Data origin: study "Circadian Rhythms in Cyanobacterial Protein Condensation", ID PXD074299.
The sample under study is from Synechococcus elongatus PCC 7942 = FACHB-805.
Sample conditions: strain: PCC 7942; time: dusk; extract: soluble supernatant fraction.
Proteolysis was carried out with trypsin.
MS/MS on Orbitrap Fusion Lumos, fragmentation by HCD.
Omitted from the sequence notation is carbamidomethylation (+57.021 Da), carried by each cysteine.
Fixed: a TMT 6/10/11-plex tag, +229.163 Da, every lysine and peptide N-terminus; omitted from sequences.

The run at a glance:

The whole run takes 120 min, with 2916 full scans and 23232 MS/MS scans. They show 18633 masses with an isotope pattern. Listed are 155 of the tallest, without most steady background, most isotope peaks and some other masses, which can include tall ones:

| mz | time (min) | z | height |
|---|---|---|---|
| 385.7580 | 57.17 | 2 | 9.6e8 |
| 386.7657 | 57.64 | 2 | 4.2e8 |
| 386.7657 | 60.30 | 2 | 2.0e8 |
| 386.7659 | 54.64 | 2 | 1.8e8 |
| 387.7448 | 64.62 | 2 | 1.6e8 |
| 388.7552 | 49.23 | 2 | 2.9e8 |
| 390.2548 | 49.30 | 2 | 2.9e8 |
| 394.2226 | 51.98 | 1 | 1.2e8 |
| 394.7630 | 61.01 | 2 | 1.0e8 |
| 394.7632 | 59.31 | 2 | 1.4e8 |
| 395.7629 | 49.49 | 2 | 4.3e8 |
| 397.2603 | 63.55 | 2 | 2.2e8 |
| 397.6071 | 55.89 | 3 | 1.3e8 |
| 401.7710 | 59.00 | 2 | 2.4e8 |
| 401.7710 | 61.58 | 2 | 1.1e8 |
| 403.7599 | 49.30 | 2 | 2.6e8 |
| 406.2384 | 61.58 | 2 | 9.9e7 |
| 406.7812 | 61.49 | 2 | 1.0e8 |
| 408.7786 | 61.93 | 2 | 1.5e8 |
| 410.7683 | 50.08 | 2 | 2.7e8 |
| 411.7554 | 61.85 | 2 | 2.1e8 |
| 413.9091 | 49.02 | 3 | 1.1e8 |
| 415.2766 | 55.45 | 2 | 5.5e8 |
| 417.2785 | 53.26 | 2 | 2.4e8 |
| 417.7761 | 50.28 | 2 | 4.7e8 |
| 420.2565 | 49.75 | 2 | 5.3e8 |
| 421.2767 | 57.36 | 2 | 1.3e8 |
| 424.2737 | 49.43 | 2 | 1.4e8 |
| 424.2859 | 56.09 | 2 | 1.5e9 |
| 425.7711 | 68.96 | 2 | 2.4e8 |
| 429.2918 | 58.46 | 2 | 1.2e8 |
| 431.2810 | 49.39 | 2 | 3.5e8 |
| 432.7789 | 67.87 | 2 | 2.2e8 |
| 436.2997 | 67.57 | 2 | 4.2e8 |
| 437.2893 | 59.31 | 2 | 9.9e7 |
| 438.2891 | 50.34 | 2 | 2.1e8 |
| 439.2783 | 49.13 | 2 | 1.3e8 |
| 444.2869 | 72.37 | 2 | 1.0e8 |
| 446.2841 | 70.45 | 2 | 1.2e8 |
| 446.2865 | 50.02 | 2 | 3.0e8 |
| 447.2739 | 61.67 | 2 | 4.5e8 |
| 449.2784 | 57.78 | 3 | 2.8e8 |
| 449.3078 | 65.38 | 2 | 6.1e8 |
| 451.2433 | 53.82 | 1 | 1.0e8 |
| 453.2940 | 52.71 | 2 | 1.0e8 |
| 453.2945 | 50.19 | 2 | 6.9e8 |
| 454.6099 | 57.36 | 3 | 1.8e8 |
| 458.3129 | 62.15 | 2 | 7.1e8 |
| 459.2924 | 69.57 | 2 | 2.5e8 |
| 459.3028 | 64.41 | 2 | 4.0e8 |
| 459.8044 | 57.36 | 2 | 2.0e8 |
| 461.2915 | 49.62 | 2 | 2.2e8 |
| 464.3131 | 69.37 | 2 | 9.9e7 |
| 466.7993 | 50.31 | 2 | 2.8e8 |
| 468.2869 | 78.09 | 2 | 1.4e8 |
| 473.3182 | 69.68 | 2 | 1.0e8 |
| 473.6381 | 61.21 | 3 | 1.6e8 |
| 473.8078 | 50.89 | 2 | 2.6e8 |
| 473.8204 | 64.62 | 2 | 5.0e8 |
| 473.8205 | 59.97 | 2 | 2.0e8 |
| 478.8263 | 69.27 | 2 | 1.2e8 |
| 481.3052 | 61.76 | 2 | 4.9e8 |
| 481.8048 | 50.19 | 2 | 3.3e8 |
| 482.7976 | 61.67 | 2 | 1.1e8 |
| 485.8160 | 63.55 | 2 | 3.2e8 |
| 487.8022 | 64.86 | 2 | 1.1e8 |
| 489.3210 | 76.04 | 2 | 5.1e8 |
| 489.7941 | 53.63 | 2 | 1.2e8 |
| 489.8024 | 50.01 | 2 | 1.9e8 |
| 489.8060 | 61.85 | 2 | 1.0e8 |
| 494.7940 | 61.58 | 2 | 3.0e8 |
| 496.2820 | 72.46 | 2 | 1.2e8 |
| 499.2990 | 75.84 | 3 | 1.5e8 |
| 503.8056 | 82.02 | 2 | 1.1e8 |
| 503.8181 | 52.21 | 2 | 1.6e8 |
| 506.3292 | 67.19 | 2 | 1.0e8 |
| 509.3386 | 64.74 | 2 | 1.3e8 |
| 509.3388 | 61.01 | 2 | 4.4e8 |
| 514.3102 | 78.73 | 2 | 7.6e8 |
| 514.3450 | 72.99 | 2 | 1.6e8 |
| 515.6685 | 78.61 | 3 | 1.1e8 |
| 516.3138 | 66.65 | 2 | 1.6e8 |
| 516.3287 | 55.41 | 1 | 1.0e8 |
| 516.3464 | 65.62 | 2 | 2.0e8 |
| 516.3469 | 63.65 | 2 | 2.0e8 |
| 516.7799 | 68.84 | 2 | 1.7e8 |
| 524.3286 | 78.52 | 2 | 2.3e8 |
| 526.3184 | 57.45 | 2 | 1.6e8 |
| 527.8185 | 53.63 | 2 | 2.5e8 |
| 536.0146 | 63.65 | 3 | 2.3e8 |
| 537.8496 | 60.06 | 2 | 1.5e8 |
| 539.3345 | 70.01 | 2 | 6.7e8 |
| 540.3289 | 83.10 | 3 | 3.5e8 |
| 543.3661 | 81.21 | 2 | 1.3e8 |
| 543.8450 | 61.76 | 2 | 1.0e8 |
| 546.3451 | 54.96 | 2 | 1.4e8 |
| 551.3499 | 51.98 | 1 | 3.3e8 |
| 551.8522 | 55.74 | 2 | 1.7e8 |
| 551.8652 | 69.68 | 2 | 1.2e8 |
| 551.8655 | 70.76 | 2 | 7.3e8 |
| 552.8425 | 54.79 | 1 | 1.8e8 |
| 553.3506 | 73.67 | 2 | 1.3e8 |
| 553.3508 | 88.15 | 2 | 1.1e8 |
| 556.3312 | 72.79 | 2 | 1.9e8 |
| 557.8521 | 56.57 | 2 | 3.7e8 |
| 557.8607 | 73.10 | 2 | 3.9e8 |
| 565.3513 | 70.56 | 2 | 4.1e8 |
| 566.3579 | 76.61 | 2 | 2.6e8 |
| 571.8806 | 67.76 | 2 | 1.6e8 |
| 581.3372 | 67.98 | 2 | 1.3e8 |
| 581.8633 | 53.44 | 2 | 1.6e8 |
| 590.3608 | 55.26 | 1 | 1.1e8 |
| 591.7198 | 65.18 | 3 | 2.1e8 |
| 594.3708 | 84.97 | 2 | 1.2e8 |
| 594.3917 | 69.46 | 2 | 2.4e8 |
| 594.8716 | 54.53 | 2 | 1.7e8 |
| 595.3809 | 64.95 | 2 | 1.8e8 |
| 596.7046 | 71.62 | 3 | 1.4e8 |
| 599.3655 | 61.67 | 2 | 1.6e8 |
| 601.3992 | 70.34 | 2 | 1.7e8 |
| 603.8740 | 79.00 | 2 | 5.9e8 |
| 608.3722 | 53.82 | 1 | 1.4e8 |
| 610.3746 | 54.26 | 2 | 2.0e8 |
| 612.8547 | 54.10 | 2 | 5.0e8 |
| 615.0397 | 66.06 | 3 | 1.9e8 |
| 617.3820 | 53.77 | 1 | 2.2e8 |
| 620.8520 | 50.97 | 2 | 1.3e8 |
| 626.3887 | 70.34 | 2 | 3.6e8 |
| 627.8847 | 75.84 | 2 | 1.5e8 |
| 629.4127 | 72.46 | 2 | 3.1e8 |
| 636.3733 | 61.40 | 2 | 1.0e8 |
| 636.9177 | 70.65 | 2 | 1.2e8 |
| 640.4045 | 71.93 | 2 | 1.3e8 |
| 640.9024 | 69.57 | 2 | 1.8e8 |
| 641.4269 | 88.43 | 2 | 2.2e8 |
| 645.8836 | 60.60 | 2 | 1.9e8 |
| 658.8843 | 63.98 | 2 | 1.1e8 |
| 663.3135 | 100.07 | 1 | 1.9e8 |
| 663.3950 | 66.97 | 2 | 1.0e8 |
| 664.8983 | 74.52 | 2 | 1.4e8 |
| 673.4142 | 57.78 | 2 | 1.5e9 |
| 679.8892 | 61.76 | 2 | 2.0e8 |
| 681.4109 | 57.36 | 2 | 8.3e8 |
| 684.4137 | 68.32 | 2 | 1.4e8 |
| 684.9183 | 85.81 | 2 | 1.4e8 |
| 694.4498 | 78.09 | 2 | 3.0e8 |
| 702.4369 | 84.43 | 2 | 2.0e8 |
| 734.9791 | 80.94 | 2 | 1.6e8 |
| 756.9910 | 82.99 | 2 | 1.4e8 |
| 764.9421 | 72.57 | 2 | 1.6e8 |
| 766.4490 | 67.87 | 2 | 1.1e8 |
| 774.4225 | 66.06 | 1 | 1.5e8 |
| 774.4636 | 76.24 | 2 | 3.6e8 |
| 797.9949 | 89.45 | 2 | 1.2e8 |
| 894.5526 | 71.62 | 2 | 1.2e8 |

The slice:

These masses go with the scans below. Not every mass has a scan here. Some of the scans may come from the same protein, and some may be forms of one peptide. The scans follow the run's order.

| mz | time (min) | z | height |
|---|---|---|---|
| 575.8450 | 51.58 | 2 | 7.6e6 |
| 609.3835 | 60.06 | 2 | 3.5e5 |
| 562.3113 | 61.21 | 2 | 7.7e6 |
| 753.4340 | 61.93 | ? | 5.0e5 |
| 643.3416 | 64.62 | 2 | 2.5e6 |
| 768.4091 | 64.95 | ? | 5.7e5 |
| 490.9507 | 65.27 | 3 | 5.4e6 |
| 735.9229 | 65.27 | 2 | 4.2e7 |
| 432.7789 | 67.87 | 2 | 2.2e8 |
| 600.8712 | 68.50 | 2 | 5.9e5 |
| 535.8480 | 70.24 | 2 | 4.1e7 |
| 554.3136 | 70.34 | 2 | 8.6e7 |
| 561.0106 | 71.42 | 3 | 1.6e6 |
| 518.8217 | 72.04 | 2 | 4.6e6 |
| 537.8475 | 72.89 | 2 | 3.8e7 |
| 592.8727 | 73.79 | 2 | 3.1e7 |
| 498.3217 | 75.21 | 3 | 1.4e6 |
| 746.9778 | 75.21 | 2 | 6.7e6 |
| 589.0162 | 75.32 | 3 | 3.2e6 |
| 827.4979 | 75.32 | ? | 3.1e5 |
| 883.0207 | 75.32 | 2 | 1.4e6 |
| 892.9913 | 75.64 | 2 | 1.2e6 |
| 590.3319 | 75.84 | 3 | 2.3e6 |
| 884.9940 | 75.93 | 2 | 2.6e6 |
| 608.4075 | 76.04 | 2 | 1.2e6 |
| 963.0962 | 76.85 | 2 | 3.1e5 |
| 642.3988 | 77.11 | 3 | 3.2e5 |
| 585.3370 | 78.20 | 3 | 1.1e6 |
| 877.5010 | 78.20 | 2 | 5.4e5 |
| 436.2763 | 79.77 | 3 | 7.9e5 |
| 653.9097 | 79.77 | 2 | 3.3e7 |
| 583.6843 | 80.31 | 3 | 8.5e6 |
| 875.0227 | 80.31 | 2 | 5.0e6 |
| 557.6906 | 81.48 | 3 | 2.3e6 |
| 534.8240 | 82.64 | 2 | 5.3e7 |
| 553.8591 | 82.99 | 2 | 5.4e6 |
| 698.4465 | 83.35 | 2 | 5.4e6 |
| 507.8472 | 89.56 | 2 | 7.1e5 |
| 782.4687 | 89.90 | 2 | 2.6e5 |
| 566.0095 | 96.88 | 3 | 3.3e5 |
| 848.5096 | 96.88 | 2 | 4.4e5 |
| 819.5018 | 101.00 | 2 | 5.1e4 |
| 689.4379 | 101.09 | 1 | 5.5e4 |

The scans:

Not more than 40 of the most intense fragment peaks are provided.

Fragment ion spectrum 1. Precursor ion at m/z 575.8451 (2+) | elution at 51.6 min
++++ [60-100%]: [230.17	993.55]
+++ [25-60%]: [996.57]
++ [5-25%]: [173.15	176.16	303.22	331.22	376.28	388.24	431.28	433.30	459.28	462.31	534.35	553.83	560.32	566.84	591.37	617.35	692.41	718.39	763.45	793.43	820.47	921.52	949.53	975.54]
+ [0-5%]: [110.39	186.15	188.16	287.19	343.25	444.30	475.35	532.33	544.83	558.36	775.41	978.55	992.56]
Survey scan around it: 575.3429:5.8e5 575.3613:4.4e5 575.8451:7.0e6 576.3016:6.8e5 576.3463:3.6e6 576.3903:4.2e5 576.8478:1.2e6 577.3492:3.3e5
Matched peaks: 230.17 -> intact tag, 303.22 -> a_1, 331.22 -> b_1, 376.28 -> y_1, 388.24 -> b_2, 431.28 -> a_3, 433.30 -> y_2, 459.28 -> b_3, 532.33 -> a_4, 534.35 -> y_3, 560.32 -> b_4, 566.84 -> prec-H2O++, 591.37 -> y_4, 617.35 -> b_5, 692.41 -> y_5, 718.39 -> b_6, 763.45 -> y_6, 775.41 -> b_7, 820.47 -> y_7
Match: TGATGTGK (near certain, 99%)

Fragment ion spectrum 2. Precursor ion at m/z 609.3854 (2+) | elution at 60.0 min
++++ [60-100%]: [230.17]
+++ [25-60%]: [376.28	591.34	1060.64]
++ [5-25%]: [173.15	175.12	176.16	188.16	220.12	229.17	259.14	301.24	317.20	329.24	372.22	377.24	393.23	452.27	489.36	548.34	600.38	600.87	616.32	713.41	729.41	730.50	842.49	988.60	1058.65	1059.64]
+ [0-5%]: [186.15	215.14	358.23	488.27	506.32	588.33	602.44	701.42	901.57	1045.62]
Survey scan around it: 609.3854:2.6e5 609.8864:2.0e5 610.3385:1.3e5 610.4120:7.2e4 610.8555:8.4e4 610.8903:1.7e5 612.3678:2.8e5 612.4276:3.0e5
Matched peaks: 230.17 -> intact tag, 317.20 -> b_1, 376.28 -> y_1, 488.27 -> b_3, 489.36 -> y_2, 588.33 -> a_5, 600.38 -> prec-H2O++, 600.87 -> prec-NH3++, 602.44 -> y_3, 616.32 -> b_5, 701.42 -> a_6, 729.41 -> b_6, 730.50 -> y_5, 842.49 -> b_7, 901.57 -> y_7
Match: SGNGAILK (near certain, 99%)

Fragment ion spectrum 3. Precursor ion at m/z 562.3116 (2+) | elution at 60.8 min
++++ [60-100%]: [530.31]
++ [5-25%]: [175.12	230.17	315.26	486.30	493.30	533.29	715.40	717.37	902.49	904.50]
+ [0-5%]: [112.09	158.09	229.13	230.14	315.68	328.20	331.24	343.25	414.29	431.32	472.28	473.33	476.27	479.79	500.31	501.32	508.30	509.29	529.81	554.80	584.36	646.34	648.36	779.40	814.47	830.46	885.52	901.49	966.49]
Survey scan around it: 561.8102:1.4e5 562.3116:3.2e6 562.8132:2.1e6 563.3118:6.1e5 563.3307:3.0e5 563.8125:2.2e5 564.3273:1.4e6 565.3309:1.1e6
Matched peaks: 112.09 -> imm R-NH3, 158.09 -> y_1-NH3, 175.12 -> y_1, 229.13 -> y_2-NH3, 230.17 -> intact tag, 315.26 -> a_1, 328.20 -> y_3-NH3, 343.25 -> b_1, 414.29 -> b_2, 473.33 -> a_3, 476.27 -> y_4, 501.32 -> b_3, 530.31 -> prec-CH4SO++, 584.36 -> b_4-CH4SO, 646.34 -> y_6-CH4SO, 648.36 -> b_4, 715.40 -> b_5-CH4SO, 717.37 -> y_7-CH4SO, 779.40 -> b_5, 814.47 -> b_6-CH4SO, 885.52 -> b_7-CH4SO
Match: LASM(+15.99)MVAR (near certain, 98%)

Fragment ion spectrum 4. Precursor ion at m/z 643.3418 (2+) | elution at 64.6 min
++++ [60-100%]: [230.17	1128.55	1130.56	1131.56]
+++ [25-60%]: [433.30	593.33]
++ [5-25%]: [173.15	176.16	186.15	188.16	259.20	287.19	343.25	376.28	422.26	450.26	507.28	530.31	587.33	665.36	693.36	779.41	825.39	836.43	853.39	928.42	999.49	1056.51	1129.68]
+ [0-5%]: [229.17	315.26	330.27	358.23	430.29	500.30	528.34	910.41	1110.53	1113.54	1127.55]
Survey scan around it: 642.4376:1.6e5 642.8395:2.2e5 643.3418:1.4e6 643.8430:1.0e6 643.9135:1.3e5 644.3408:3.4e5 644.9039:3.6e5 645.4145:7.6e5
Matched peaks: 230.17 -> intact tag, 259.20 -> a_1, 287.19 -> b_1, 376.28 -> y_1, 422.26 -> a_2, 433.30 -> y_2, 450.26 -> b_2, 507.28 -> b_3, 593.33 -> y_3, 665.36 -> a_4, 693.36 -> b_4, 779.41 -> y_4, 825.39 -> a_5, 836.43 -> y_5, 853.39 -> b_5, 910.41 -> b_6, 999.49 -> y_6
Match: GYGWCGK (near certain, 99%)

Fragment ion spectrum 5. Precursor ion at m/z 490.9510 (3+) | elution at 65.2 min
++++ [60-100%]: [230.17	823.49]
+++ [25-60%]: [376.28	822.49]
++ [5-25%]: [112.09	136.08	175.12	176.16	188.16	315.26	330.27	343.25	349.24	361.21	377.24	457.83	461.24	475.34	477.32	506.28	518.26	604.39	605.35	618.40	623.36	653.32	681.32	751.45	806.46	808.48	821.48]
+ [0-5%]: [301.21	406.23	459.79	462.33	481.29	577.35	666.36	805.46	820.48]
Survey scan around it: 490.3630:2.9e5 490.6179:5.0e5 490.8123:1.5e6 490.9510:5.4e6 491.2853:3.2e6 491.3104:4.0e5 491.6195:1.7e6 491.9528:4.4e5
Matched peaks: 136.08 -> imm Y, 230.17 -> intact tag, 301.21 -> b_1, 376.28 -> y_1, 461.24 -> b_2, 477.32 -> y_2, 518.26 -> b_3, 653.32 -> a_4, 681.32 -> b_4
Match: ACGYVTITK (near certain, 99%)

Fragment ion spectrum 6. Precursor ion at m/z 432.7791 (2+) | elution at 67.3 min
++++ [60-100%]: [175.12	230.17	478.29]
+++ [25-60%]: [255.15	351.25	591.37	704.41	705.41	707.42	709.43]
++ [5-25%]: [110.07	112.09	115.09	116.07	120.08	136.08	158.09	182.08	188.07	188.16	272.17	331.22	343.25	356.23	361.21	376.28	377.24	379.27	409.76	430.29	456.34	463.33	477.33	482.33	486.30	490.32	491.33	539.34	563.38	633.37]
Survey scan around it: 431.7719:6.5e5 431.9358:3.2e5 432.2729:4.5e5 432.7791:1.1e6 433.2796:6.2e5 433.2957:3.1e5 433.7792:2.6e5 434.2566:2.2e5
Matched peaks: nothing assigned
Match: no confident match

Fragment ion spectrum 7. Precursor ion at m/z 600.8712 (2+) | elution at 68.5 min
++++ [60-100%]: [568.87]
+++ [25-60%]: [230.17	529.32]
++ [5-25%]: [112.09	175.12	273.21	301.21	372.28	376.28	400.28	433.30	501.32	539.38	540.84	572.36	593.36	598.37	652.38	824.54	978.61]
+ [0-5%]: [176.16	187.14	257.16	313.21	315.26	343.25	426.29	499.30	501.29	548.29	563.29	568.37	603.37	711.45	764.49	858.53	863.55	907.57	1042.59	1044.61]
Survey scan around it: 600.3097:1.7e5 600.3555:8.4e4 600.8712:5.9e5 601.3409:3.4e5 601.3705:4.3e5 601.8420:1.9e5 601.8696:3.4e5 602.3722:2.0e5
Matched peaks: 112.09 -> imm R-NH3, 175.12 -> y_1, 230.17 -> intact tag, 257.16 -> y_2-NH3, 426.29 -> b_2-CH4SO, 539.38 -> b_3-CH4SO, 568.87 -> prec-CH4SO++, 598.37 -> y_6, 711.45 -> y_7, 764.49 -> b_6-CH4SO, 824.54 -> y_8, 863.55 -> b_7-CH4SO
Match: M(+15.99)ILPGAVVR (very likely, 90%)

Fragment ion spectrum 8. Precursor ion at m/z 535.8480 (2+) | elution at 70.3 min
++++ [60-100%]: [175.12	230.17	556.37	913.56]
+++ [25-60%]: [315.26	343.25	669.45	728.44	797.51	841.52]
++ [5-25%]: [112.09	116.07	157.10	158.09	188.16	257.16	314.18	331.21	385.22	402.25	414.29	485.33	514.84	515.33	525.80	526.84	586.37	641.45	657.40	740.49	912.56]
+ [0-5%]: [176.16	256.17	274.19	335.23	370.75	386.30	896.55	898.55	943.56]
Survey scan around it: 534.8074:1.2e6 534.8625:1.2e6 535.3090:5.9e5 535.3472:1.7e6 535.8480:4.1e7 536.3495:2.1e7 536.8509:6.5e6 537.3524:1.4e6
Matched peaks: 112.09 -> imm R-NH3, 157.10 -> internal GV, 158.09 -> y_1-NH3, 175.12 -> y_1, 230.17 -> intact tag, 256.17 -> internal AAI, 257.16 -> y_2-NH3, 274.19 -> y_2, 314.18 -> y_3-NH3, 315.26 -> a_1, 331.21 -> y_3, 343.25 -> b_1, 385.22 -> y_4-NH3, 386.30 -> a_2, 402.25 -> y_4, 414.29 -> b_2, 485.33 -> b_3, 515.33 -> y_5, 526.84 -> prec-H2O++, 556.37 -> b_4, 586.37 -> y_6, 641.45 -> a_5, 657.40 -> y_7, 669.45 -> b_5, 728.44 -> y_8, 740.49 -> b_6, 797.51 -> b_7
Match: LAAAIAGVR (near certain, 99%)

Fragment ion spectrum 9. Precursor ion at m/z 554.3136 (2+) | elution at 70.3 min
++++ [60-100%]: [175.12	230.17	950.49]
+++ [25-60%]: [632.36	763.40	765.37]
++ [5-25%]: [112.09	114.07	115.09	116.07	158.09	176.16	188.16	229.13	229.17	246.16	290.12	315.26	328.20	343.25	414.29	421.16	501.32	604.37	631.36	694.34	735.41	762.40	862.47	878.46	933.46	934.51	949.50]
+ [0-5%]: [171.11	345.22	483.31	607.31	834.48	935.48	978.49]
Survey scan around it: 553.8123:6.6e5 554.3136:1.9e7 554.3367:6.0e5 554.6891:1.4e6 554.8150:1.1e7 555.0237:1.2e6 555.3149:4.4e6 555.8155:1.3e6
Against scan 3, this peptide measures about 16.00 Da lighter. The peaks in common include that scan's b_1, b_2, b_3 and y_1. Moved by the same mass: that scan's b_4 to 632.36, b_5 to 763.40.
Matched peaks: 112.09 -> imm R-NH3, 158.09 -> y_1-NH3, 171.11 -> internal VA, 175.12 -> y_1, 229.13 -> y_2-NH3, 230.17 -> intact tag, 246.16 -> y_2, 290.12 -> internal ASM, 315.26 -> a_1, 328.20 -> y_3-NH3, 343.25 -> b_1, 345.22 -> y_3, 414.29 -> b_2, 421.16 -> internal ASMM, 483.31 -> b_3-H2O, 501.32 -> b_3, 604.37 -> a_4, 607.31 -> y_5, 632.36 -> b_4, 694.34 -> y_6, 735.41 -> a_5, 763.40 -> b_5, 765.37 -> y_7, 834.48 -> a_6, 862.47 -> b_6
Match: LASMMVAR (near certain, 99%)

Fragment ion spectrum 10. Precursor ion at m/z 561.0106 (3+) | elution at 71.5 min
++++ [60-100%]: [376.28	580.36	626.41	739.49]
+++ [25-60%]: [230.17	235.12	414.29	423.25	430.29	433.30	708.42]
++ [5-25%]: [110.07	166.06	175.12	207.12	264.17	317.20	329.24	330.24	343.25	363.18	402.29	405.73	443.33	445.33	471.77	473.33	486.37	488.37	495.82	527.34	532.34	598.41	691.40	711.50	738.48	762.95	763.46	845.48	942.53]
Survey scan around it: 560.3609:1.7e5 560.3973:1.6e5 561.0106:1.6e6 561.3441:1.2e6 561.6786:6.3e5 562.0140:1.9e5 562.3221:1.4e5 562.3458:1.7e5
Matched peaks: 110.07 -> imm H, 207.12 -> internal PH-CO, 230.17 -> intact tag, 235.12 -> internal PH, 317.20 -> b_1, 363.18 -> internal PHQ, 376.28 -> y_1, 402.29 -> a_2, 423.25 -> y_5++, 430.29 -> b_2, 433.30 -> y_2, 471.77 -> y_6++, 527.34 -> b_3, 580.36 -> y_3, 598.41 -> a_4, 626.41 -> b_4, 691.40 -> y_4-NH3, 708.42 -> y_4, 711.50 -> a_5, 739.49 -> b_5, 845.48 -> y_5, 942.53 -> y_6
Match: SLPVLPHQFGK (near certain, 99%)

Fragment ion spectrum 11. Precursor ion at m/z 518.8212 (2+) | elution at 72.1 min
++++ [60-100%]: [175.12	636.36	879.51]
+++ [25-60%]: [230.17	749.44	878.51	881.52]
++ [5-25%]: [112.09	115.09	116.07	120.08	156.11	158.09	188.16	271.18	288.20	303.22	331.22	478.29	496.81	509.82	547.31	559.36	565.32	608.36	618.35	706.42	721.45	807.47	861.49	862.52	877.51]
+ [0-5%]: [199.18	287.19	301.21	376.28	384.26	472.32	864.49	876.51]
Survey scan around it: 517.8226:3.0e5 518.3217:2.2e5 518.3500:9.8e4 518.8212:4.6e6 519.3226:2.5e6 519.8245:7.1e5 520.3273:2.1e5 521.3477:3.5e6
Matched peaks: 112.09 -> imm R-NH3, 120.08 -> imm F, 158.09 -> y_1-NH3, 175.12 -> y_1, 230.17 -> intact tag, 271.18 -> y_2-NH3, 288.20 -> y_2, 303.22 -> a_1, 331.22 -> b_1, 384.26 -> y_3-NH3, 472.32 -> y_4, 478.29 -> b_2, 509.82 -> prec-H2O++, 547.31 -> b_3-H2O, 559.36 -> y_5, 565.32 -> b_3, 608.36 -> a_4, 618.35 -> b_4-H2O, 636.36 -> b_4, 706.42 -> y_6, 721.45 -> a_5, 749.44 -> b_5, 862.52 -> b_6
Match: TFSALIR (near certain, 99%)

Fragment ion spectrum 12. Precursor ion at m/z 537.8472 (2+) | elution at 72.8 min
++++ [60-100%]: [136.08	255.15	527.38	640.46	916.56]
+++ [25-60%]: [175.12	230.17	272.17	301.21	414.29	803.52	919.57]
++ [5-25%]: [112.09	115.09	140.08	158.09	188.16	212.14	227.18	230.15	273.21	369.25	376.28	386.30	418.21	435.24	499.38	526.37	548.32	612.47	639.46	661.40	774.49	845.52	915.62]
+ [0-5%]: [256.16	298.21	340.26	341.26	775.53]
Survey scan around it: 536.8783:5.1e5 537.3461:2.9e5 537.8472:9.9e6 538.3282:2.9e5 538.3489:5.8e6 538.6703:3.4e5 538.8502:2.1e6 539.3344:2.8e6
Matched peaks: 112.09 -> imm R-NH3, 136.08 -> imm Y, 158.09 -> y_1-NH3, 175.12 -> y_1, 227.18 -> internal LL, 230.17 -> intact tag, 255.15 -> y_2-NH3, 272.17 -> y_2, 273.21 -> a_1, 301.21 -> b_1, 340.26 -> internal LLI, 386.30 -> a_2, 414.29 -> b_2, 418.21 -> y_3-NH3, 435.24 -> y_3, 499.38 -> a_3, 527.38 -> b_3, 548.32 -> y_4, 612.47 -> a_4, 640.46 -> b_4, 661.40 -> y_5, 774.49 -> y_6, 775.53 -> a_5, 803.52 -> b_5
Match: ALLIYPR (near certain, 99%)

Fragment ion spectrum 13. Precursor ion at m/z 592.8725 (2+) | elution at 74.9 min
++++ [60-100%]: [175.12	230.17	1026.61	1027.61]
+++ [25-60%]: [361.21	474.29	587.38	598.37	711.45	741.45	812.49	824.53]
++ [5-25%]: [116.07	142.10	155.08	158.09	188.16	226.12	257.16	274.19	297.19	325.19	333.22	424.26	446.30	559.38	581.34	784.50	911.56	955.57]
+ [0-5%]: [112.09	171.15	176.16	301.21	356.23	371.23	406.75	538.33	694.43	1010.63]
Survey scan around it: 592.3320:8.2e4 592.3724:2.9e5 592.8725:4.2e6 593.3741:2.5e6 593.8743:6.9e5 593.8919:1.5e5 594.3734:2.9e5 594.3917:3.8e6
Against scan 7, this peptide measures about 16.00 Da lighter. Shared peaks include scan 7's y_1, y_6, y_7 and y_8.
Matched peaks: 112.09 -> imm R-NH3, 155.08 -> internal PG, 158.09 -> y_1-NH3, 175.12 -> y_1, 226.12 -> internal PGA, 230.17 -> intact tag, 257.16 -> y_2-NH3, 274.19 -> y_2, 325.19 -> internal PGAV, 333.22 -> a_1, 356.23 -> y_7++, 361.21 -> b_1, 424.26 -> internal PGAVV, 446.30 -> a_2, 474.29 -> b_2, 559.38 -> a_3, 581.34 -> y_6-NH3, 587.38 -> b_3, 598.37 -> y_6, 694.43 -> y_7-NH3, 711.45 -> y_7, 741.45 -> b_5, 784.50 -> a_6, 812.49 -> b_6, 824.53 -> y_8, 911.56 -> b_7, 1010.63 -> b_8
Match: MILPGAVVR (near certain, 99%)

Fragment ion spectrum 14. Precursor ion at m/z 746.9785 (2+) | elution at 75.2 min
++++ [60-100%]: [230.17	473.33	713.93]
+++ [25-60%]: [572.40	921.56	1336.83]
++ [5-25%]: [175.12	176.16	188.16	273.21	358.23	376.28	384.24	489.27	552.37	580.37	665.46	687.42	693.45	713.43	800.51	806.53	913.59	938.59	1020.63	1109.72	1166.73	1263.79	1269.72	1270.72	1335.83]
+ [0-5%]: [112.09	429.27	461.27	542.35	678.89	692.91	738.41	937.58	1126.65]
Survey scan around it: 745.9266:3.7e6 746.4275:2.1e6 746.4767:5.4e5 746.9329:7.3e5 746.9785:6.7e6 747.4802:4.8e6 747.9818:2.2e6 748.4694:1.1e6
Matched peaks: 230.17 -> intact tag, 376.28 -> y_1, 384.24 -> b_2, 473.33 -> y_2, 552.37 -> a_4, 572.40 -> y_3, 580.37 -> b_4, 665.46 -> a_5, 687.42 -> y_4, 693.45 -> b_5, 800.51 -> y_5, 806.53 -> b_6, 913.59 -> y_6, 921.56 -> b_7, 1020.63 -> b_8, 1109.72 -> y_8, 1166.73 -> y_9
Match: PGPVLIDVPK (near certain, 99%)

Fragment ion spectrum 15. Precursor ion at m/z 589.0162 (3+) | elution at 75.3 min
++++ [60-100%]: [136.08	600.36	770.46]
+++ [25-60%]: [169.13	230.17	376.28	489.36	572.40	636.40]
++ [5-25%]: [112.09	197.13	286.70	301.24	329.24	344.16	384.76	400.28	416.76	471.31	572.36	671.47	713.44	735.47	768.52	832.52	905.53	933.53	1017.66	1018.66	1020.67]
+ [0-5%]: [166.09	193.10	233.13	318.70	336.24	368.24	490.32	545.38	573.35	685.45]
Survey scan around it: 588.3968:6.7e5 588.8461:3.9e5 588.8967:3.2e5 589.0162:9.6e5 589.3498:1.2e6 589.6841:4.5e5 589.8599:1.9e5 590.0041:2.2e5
Matched peaks: 136.08 -> imm Y, 169.13 -> internal PV-CO, 197.13 -> internal PV, 230.17 -> intact tag, 286.70 -> y_3-CH4SO++, 301.24 -> a_1, 318.70 -> y_3++, 329.24 -> b_1, 336.24 -> y_4-CH4SO++, 344.16 -> internal PVM(+15.99), 368.24 -> y_4++, 376.28 -> y_1, 384.76 -> y_5-CH4SO++, 400.28 -> b_2, 416.76 -> y_5++, 471.31 -> b_3, 489.36 -> y_2, 572.36 -> a_4, 572.40 -> y_3-CH4SO, 600.36 -> b_4, 636.40 -> y_3, 671.47 -> y_4-CH4SO, 685.45 -> a_5, 713.44 -> b_5, 735.47 -> y_4, 768.52 -> y_5-CH4SO, 770.46 -> b_6, 832.52 -> y_5, 905.53 -> a_7, 933.53 -> b_7
Match: VAAEIGYPVM(+15.99)IK (near certain, 99%)

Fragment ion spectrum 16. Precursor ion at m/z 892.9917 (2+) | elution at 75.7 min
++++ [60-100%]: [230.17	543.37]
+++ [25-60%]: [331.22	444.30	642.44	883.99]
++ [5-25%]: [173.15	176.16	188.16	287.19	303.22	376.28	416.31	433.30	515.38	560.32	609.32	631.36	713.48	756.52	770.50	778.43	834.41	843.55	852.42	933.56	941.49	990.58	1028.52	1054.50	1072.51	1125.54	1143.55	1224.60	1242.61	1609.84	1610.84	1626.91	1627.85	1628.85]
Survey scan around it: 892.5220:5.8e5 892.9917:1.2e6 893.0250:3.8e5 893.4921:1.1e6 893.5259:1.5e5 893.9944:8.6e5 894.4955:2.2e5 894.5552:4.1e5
Matched peaks: 230.17 -> intact tag, 303.22 -> a_1, 331.22 -> b_1, 376.28 -> y_1, 416.31 -> a_2, 433.30 -> y_2, 444.30 -> b_2, 515.38 -> a_3, 543.37 -> b_3, 642.44 -> b_4, 713.48 -> b_5, 770.50 -> b_6, 852.42 -> y_5, 883.99 -> prec-H2O++, 933.56 -> b_7, 990.58 -> b_8, 1072.51 -> y_7, 1143.55 -> y_8, 1242.61 -> y_9
Match: TIVVAGYGW(+15.99)CGK (likely, 75%)

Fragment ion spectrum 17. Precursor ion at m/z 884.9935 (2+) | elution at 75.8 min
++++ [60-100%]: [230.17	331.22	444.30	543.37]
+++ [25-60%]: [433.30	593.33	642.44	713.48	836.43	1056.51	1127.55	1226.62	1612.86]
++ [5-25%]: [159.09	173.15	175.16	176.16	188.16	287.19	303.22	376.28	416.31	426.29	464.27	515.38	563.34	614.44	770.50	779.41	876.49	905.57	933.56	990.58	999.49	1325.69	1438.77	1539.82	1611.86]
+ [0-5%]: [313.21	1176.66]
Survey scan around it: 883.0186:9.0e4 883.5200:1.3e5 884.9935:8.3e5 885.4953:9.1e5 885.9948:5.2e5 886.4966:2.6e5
Against scan 4, the neutral mass is about 483.30 Da heavier. Recurring here: that scan's y_1, y_2, y_3, y_4, y_5 and y_6. Shifted by that mass: scan 4's b_1 to 770.50 (b_6 here), b_2 to 933.56 (b_7 here), b_3 to 990.58 (b_8 here), b_4 to 1176.66 (b_9 here).
Matched peaks: 159.09 -> imm W, 230.17 -> intact tag, 303.22 -> a_1, 331.22 -> b_1, 376.28 -> y_1, 416.31 -> a_2, 426.29 -> b_2-H2O, 433.30 -> y_2, 444.30 -> b_2, 515.38 -> a_3, 543.37 -> b_3, 593.33 -> y_3, 614.44 -> a_4, 642.44 -> b_4, 713.48 -> b_5, 770.50 -> b_6, 779.41 -> y_4, 836.43 -> y_5, 876.49 -> prec-NH3++, 905.57 -> a_7, 933.56 -> b_7, 990.58 -> b_8, 999.49 -> y_6, 1056.51 -> y_7, 1127.55 -> y_8, 1176.66 -> b_9, 1226.62 -> y_9, 1325.69 -> y_10, 1438.77 -> y_11
Match: TIVVAGYGWCGK (near certain, 99%)

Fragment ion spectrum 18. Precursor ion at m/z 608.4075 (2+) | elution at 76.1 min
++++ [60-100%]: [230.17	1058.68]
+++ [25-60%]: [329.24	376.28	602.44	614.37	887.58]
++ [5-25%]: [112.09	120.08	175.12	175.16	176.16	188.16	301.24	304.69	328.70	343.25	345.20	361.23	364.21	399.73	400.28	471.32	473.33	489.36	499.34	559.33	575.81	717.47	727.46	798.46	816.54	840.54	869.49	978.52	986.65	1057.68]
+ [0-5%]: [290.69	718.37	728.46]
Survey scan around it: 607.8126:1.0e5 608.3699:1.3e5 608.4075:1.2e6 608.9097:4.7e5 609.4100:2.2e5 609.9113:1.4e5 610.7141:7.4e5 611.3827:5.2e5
Matched peaks: 230.17 -> intact tag, 301.24 -> a_1, 329.24 -> b_1, 376.28 -> y_1, 400.28 -> b_2, 489.36 -> y_2, 499.34 -> b_3, 602.44 -> y_3, 614.37 -> b_4, 717.47 -> y_4, 816.54 -> y_5, 840.54 -> b_6, 887.58 -> y_6
Match: VAVDLLK (near certain, 99%)

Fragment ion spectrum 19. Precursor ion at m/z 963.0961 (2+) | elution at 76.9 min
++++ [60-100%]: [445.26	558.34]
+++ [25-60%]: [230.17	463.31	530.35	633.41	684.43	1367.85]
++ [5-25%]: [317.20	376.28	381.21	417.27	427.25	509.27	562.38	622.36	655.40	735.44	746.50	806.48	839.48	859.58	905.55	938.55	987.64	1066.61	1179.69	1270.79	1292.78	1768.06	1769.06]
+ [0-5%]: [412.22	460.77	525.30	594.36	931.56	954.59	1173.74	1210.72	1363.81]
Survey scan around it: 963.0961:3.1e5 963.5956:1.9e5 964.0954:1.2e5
Matched peaks: 230.17 -> intact tag, 317.20 -> b_1, 376.28 -> y_1, 381.21 -> internal PPSV, 412.22 -> internal PSVQ, 417.27 -> a_2, 427.25 -> b_2-H2O, 445.26 -> b_2, 463.31 -> y_2, 509.27 -> internal PPSVQ, 525.30 -> internal PSVQL, 530.35 -> a_3, 558.34 -> b_3, 562.38 -> y_3, 622.36 -> internal PPSVQL, 633.41 -> y_4, 655.40 -> b_4, 684.43 -> y_11++, 746.50 -> y_5, 839.48 -> b_6, 859.58 -> y_6, 938.55 -> b_7, 954.59 -> prec-NH3++, 987.64 -> y_7, 1066.61 -> b_8, 1173.74 -> y_9, 1179.69 -> b_9, 1270.79 -> y_10, 1292.78 -> b_10, 1363.81 -> b_11, 1367.85 -> y_11
Match: SQLPPSVQLIAVSK (near certain, 99%)

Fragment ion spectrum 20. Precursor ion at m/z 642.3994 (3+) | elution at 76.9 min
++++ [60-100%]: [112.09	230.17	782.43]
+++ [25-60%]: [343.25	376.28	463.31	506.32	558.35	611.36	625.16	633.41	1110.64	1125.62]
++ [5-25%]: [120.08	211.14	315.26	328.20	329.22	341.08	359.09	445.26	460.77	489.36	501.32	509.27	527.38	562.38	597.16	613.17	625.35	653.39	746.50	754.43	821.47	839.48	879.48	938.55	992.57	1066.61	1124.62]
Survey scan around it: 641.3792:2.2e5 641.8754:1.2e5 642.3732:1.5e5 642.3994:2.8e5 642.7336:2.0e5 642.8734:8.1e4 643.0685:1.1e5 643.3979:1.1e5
Same neutral mass as scan 19, in a different charge state and at about the same time. Shared peaks include that scan's b_6, b_7, b_8, y_1, y_2, y_3, y_4 and y_5.
Matched peaks: 230.17 -> intact tag, 376.28 -> y_1, 445.26 -> b_2, 463.31 -> y_2, 509.27 -> internal PPSVQ, 558.35 -> b_3, 562.38 -> y_3, 633.41 -> y_4, 746.50 -> y_5, 821.47 -> b_6-H2O, 839.48 -> b_6, 938.55 -> b_7, 1066.61 -> b_8
Match: SQLPPSVQLIAVSK (near certain, 99%)

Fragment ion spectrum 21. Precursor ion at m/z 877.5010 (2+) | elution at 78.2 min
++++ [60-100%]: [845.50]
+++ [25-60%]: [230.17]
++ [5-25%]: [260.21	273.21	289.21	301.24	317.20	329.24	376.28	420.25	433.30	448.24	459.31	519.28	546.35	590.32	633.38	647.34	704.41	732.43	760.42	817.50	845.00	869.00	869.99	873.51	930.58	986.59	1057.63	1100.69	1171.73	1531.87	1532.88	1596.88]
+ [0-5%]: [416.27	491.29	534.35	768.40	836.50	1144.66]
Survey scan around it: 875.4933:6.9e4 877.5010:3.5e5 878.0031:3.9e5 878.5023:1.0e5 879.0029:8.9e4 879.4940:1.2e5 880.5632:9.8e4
Matched peaks: 230.17 -> intact tag, 289.21 -> a_1, 317.20 -> b_1, 376.28 -> y_1, 420.25 -> a_2, 448.24 -> b_2, 459.31 -> y_2-CH4SO, 491.29 -> a_3, 519.28 -> b_3, 546.35 -> y_3-CH4SO, 590.32 -> b_4, 633.38 -> y_4-CH4SO, 647.34 -> b_5, 704.41 -> y_5-CH4SO, 732.43 -> a_6, 760.42 -> b_6, 817.50 -> y_6-CH4SO, 845.50 -> a_7, 873.51 -> b_7, 930.58 -> y_7-CH4SO, 986.59 -> b_8, 1057.63 -> b_9, 1100.69 -> y_9-CH4SO, 1144.66 -> b_10, 1171.73 -> y_10-CH4SO
Match: SMAAGLLLASSM(+15.99)K (near certain, 99%)

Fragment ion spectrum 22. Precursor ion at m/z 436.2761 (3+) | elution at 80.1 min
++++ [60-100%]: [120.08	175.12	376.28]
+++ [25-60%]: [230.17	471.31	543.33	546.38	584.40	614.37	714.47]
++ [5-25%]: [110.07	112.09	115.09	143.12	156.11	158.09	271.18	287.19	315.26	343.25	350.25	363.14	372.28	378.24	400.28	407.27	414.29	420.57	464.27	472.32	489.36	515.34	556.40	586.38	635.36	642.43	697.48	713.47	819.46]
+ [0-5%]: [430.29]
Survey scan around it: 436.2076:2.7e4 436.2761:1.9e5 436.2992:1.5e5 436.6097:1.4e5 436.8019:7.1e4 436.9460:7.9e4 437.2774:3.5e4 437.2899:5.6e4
Matched peaks: 120.08 -> imm F, 230.17 -> intact tag, 315.26 -> a_1, 343.25 -> b_1, 376.28 -> y_1, 414.29 -> b_2, 489.36 -> y_2, 515.34 -> a_3, 543.33 -> b_3, 546.38 -> y_3, 586.38 -> a_4, 614.37 -> b_4
Match: LAEAFGIK (near certain, 99%)

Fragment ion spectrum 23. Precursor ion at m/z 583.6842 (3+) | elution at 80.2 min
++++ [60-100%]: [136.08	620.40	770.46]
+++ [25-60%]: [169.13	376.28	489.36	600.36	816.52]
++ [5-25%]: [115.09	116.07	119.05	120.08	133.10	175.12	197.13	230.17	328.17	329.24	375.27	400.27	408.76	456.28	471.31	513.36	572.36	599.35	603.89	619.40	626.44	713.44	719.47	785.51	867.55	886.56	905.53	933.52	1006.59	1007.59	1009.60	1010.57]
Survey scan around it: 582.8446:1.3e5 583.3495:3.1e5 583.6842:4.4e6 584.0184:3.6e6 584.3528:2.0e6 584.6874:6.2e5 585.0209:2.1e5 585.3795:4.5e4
Against scan 15, this peptide measures about 16.00 Da lighter. Recurring here: that scan's b_2, b_3, b_4, b_5, b_6, b_7, y_1 and y_2. Moved by the same mass, divided by the ion's charge: scan 15's y_3 to 620.40, y_4 to 719.47, y_5 to 816.52, y_5++ to 408.76.
Matched peaks: 136.08 -> imm Y, 169.13 -> internal PV-CO, 197.13 -> internal PV, 230.17 -> intact tag, 328.17 -> internal PVM, 329.24 -> b_1, 376.28 -> y_1, 400.27 -> b_2, 408.76 -> y_5++, 471.31 -> b_3, 489.36 -> y_2, 572.36 -> a_4, 600.36 -> b_4, 620.40 -> y_3, 713.44 -> b_5, 719.47 -> y_4, 770.46 -> b_6, 816.52 -> y_5, 905.53 -> a_7, 933.52 -> b_7
Match: VAAEIGYPVMIK (near certain, 99%)

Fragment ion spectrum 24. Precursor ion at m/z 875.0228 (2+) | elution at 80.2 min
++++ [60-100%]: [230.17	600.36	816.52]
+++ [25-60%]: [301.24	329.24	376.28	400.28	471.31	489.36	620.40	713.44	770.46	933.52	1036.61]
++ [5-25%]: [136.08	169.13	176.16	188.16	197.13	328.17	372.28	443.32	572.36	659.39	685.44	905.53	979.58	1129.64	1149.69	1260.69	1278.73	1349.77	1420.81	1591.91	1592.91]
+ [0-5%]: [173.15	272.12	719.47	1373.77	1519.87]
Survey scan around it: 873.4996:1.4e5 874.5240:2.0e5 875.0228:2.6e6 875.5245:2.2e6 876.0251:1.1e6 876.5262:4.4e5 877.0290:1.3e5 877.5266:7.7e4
Same neutral mass as scan 23, in a different charge state and at about the same time. The peaks in common include scan 23's b_5, b_6, b_7, y_1, y_2, y_3, y_4 and y_5.
Matched peaks: 136.08 -> imm Y, 169.13 -> internal PV-CO, 197.13 -> internal PV, 230.17 -> intact tag, 272.12 -> internal AAE, 301.24 -> a_1, 328.17 -> internal PVM, 329.24 -> b_1, 372.28 -> a_2, 376.28 -> y_1, 400.28 -> b_2, 443.32 -> a_3, 471.31 -> b_3, 489.36 -> y_2, 572.36 -> a_4, 600.36 -> b_4, 620.40 -> y_3, 685.44 -> a_5, 713.44 -> b_5, 719.47 -> y_4, 770.46 -> b_6, 816.52 -> y_5, 905.53 -> a_7, 933.52 -> b_7, 979.58 -> y_6, 1036.61 -> y_7, 1129.64 -> b_9, 1149.69 -> y_8, 1260.69 -> b_10, 1278.73 -> y_9, 1349.77 -> y_10, 1373.77 -> b_11, 1420.81 -> y_11
Match: VAAEIGYPVMIK (near certain, 99%)

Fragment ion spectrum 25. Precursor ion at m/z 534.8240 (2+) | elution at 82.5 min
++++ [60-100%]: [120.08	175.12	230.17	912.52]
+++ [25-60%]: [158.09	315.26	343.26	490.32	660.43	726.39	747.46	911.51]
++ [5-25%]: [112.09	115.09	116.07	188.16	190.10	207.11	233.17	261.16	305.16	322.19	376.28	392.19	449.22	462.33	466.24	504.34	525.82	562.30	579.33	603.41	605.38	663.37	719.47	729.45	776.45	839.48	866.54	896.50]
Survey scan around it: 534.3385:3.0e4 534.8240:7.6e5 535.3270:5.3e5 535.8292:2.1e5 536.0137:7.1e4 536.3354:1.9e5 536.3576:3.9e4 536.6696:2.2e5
Matched peaks: 112.09 -> imm R-NH3, 120.08 -> imm F, 158.09 -> y_1-NH3, 175.12 -> y_1, 230.17 -> intact tag, 233.17 -> internal FL-CO, 261.16 -> internal FL, 305.16 -> y_2-NH3, 315.26 -> a_1, 322.19 -> y_2, 343.26 -> b_1, 392.19 -> y_3-NH3, 449.22 -> y_4-NH3, 462.33 -> a_2, 466.24 -> y_4, 490.32 -> b_2, 525.82 -> prec-H2O++, 562.30 -> y_5-NH3, 579.33 -> y_5, 603.41 -> b_3, 660.43 -> b_4, 719.47 -> a_5, 726.39 -> y_6, 729.45 -> b_5-H2O, 747.46 -> b_5
Match: LFLGSFR (near certain, 99%)

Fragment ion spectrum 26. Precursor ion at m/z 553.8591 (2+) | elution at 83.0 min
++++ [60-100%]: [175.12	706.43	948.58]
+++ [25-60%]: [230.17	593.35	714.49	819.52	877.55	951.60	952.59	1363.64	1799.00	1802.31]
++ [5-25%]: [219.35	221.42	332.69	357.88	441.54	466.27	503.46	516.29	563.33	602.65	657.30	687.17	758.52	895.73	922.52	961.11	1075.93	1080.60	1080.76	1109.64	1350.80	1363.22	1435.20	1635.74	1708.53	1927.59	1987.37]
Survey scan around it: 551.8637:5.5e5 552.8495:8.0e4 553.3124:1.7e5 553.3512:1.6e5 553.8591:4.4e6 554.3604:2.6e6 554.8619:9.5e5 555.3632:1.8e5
Matched peaks: 175.12 -> y_1, 230.17 -> intact tag, 593.35 -> b_3, 706.43 -> b_4, 714.49 -> y_6, 819.52 -> b_5
Match: YSLLLLR (near certain, 99%)

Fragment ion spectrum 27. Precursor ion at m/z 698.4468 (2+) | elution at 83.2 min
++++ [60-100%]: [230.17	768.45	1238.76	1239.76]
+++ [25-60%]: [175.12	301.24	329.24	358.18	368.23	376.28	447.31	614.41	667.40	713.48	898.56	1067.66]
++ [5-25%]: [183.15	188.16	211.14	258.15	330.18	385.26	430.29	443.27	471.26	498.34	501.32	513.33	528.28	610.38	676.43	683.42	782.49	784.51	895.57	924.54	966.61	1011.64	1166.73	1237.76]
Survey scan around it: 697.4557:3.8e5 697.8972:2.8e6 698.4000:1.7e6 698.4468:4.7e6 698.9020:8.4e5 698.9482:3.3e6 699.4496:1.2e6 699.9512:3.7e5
Matched peaks: 175.12 -> y_1, 183.15 -> internal LP-CO, 211.14 -> internal LP, 230.17 -> intact tag, 301.24 -> a_1, 329.24 -> b_1, 368.23 -> y_3-NH3, 385.26 -> y_3, 430.29 -> b_2, 498.34 -> y_4, 501.32 -> b_3, 614.41 -> b_4, 683.42 -> y_6, 713.48 -> b_5, 782.49 -> y_7, 784.51 -> b_6, 895.57 -> y_8, 898.56 -> b_7, 966.61 -> y_9, 1011.64 -> b_8, 1067.66 -> y_10
Match: VTALVANLPIR (near certain, 99%)

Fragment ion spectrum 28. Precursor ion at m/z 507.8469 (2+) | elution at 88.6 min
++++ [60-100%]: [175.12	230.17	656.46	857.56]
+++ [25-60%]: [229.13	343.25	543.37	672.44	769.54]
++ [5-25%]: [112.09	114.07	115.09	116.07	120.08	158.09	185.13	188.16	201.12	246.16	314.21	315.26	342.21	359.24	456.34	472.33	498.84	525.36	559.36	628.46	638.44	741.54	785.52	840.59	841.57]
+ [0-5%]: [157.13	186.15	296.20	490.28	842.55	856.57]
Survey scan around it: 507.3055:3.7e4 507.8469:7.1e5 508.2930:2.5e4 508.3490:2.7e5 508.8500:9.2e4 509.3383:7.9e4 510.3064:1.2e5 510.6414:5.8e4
Matched peaks: 112.09 -> imm R-NH3, 157.13 -> internal LA-CO, 158.09 -> y_1-NH3, 175.12 -> y_1, 185.13 -> internal LA, 201.12 -> internal LS, 229.13 -> y_2-NH3, 230.17 -> intact tag, 246.16 -> y_2, 296.20 -> internal LSL-H2O, 314.21 -> internal LSL, 315.26 -> a_1, 342.21 -> y_3-NH3, 343.25 -> b_1, 359.24 -> y_3, 456.34 -> b_2, 472.33 -> y_4, 498.84 -> prec-H2O++, 525.36 -> b_3-H2O, 543.37 -> b_3, 559.36 -> y_5, 628.46 -> a_4, 638.44 -> b_4-H2O, 656.46 -> b_4, 672.44 -> y_6, 741.54 -> a_5, 769.54 -> b_5, 840.59 -> b_6
Match: LLSLLAR (near certain, 99%)

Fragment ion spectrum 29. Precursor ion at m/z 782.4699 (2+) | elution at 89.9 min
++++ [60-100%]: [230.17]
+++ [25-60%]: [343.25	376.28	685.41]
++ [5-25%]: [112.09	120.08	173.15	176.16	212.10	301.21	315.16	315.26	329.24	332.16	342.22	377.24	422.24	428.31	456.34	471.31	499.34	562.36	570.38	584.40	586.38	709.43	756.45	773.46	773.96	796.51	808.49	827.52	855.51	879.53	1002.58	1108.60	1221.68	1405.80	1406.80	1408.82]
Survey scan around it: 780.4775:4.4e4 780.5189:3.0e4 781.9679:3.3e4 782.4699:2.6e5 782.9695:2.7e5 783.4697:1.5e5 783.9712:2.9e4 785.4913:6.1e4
Matched peaks: 120.08 -> imm F, 230.17 -> intact tag, 315.26 -> a_1, 343.25 -> b_1, 376.28 -> y_1, 456.34 -> b_2, 562.36 -> y_2, 570.38 -> b_3, 685.41 -> b_4, 709.43 -> y_3, 756.45 -> b_5, 773.46 -> prec-H2O++, 773.96 -> prec-NH3++, 808.49 -> y_4, 827.52 -> a_6, 855.51 -> b_6, 879.53 -> y_5, 1002.58 -> b_7, 1108.60 -> y_7, 1221.68 -> y_8
Match: LLNDAVFWK (near certain, 99%)

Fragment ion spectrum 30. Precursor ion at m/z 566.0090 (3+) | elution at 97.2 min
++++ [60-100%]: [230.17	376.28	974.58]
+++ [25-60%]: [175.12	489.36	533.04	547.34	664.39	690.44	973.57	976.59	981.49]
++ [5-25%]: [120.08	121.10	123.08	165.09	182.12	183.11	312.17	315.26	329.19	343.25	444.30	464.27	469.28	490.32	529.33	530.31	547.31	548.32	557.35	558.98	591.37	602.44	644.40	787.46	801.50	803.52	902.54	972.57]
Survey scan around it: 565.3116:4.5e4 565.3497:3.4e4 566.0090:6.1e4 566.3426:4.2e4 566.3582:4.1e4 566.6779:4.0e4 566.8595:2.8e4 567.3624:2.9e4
Matched peaks: 120.08 -> imm F, 230.17 -> intact tag, 376.28 -> y_1, 464.27 -> b_2, 489.36 -> y_2, 547.31 -> b_3-H2O, 557.35 -> y_8-H2O++, 602.44 -> y_3, 664.39 -> b_4, 981.49 -> b_7
Match: SFTVMADLILK (near certain, 99%)

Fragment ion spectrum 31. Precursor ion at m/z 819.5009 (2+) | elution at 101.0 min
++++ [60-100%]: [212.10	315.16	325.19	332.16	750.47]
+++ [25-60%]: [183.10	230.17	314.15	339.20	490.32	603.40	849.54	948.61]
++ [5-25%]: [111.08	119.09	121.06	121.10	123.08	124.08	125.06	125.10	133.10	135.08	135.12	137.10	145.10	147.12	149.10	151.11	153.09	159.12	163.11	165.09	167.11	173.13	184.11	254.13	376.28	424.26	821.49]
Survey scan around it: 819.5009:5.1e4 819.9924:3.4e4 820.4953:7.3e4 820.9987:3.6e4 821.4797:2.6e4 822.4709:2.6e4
Matched peaks: nothing assigned
Match: no peptide assigned

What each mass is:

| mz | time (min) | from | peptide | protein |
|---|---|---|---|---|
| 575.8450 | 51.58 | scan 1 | TGATGTGK | kaiC |
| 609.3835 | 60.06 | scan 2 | SGNGAILK | proA |
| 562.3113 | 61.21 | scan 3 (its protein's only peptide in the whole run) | LASM(+15.99)MVAR | rpsG (rests on one peptide) |
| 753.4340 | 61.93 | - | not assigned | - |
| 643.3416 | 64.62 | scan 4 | GYGWCGK | ahcY |
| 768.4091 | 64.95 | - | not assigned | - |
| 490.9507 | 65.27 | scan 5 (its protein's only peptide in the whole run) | ACGYVTITK | SpoVT-AbrB domain-containing protein (Q31KY4) (rests on one peptide) |
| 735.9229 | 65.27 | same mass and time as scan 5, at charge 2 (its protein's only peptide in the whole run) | ACGYVTITK | SpoVT-AbrB domain-containing protein (Q31KY4) (rests on one peptide) |
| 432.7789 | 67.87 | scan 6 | not assigned | - |
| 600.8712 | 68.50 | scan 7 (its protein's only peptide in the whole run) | M(+15.99)ILPGAVVR | DUF3252 domain-containing protein (Q31KY2) (rests on one peptide) |
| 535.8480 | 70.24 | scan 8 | LAAAIAGVR | proA |
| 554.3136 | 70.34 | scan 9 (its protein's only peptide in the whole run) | LASMMVAR | rpsG (rests on one peptide) |
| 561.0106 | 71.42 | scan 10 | SLPVLPHQFGK | mfd |
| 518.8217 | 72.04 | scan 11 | TFSALIR | mfd |
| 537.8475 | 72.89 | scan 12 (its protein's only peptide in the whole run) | ALLIYPR | Elongator protein 3/MiaB/NifB (Q31MR8) (rests on one peptide) |
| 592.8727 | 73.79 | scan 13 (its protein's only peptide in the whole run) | MILPGAVVR | DUF3252 domain-containing protein (Q31KY2) (rests on one peptide) |
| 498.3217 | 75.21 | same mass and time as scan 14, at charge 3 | PGPVLIDVPK | Acetolactate synthase (Q31RZ8) |
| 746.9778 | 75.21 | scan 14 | PGPVLIDVPK | Acetolactate synthase (Q31RZ8) |
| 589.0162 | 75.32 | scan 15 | VAAEIGYPVM(+15.99)IK | accC |
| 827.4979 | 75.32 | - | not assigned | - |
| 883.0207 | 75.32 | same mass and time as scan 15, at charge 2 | VAAEIGYPVM(+15.99)IK | accC |
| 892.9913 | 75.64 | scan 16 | TIVVAGYGW(+15.99)CGK (uncertain) | ahcY, if the peptide is right |
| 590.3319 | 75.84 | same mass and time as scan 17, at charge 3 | TIVVAGYGWCGK | ahcY |
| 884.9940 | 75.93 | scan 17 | TIVVAGYGWCGK | ahcY |
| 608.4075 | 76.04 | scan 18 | VAVDLLK | mfd |
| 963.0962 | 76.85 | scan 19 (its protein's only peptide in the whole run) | SQLPPSVQLIAVSK | Pyridoxal phosphate homeostasis protein (Q31LH9) (rests on one peptide) |
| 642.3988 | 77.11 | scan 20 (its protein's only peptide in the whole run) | SQLPPSVQLIAVSK | Pyridoxal phosphate homeostasis protein (Q31LH9) (rests on one peptide) |
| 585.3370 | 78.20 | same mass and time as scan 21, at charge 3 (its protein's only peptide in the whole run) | SMAAGLLLASSM(+15.99)K | hslO (rests on one peptide) |
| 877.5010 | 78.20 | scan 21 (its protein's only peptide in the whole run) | SMAAGLLLASSM(+15.99)K | hslO (rests on one peptide) |
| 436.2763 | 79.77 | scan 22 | LAEAFGIK | Acetolactate synthase (Q31RZ8) |
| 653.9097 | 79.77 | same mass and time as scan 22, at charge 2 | LAEAFGIK | Acetolactate synthase (Q31RZ8) |
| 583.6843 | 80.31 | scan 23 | VAAEIGYPVMIK | accC |
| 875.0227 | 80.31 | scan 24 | VAAEIGYPVMIK | accC |
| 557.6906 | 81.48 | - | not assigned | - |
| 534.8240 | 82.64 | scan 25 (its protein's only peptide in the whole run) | LFLGSFR | queF (rests on one peptide) |
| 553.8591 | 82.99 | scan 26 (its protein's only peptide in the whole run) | YSLLLLR | DUF3352 domain-containing protein (Q31QF0) (rests on one peptide) |
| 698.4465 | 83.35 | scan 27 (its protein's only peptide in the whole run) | VTALVANLPIR | minE (rests on one peptide) |
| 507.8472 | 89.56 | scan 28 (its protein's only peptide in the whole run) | LLSLLAR | smtB (rests on one peptide) |
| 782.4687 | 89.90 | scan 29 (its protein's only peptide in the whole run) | LLNDAVFWK | ABC-type sugar transport systems permease components-like (Q31QW1) (rests on one peptide) |
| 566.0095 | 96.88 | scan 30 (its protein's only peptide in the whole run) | SFTVMADLILK | ycf3 (rests on one peptide) |
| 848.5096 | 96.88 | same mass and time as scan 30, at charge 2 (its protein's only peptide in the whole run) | SFTVMADLILK | ycf3 (rests on one peptide) |
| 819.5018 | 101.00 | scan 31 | not assigned | - |
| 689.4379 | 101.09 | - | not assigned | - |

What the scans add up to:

- Scans 2 and 8: 2 peptides of Gamma-glutamyl phosphate reductase (proA, Q31KX4). These scans cover residues 79-87 and 142-149 of its 431 residues.
- Scans 4 and 17: 2 peptides of Adenosylhomocysteinase (ahcY, Q31QL9). These scans cover residues 217-228 of its 426 residues. Scan 16 may belong here too.
- Scans 10, 11 and 18: 3 peptides of Transcription-repair-coupling factor (mfd, Q31NL3). These scans cover residues 2-8, 359-369 and 568-574 of its 1153 residues.
- Scans 14 and 22: 2 peptides of Acetolactate synthase (Synpcc7942_0139, Q31RZ8). These scans cover residues 165-174 and 517-524 of its 612 residues.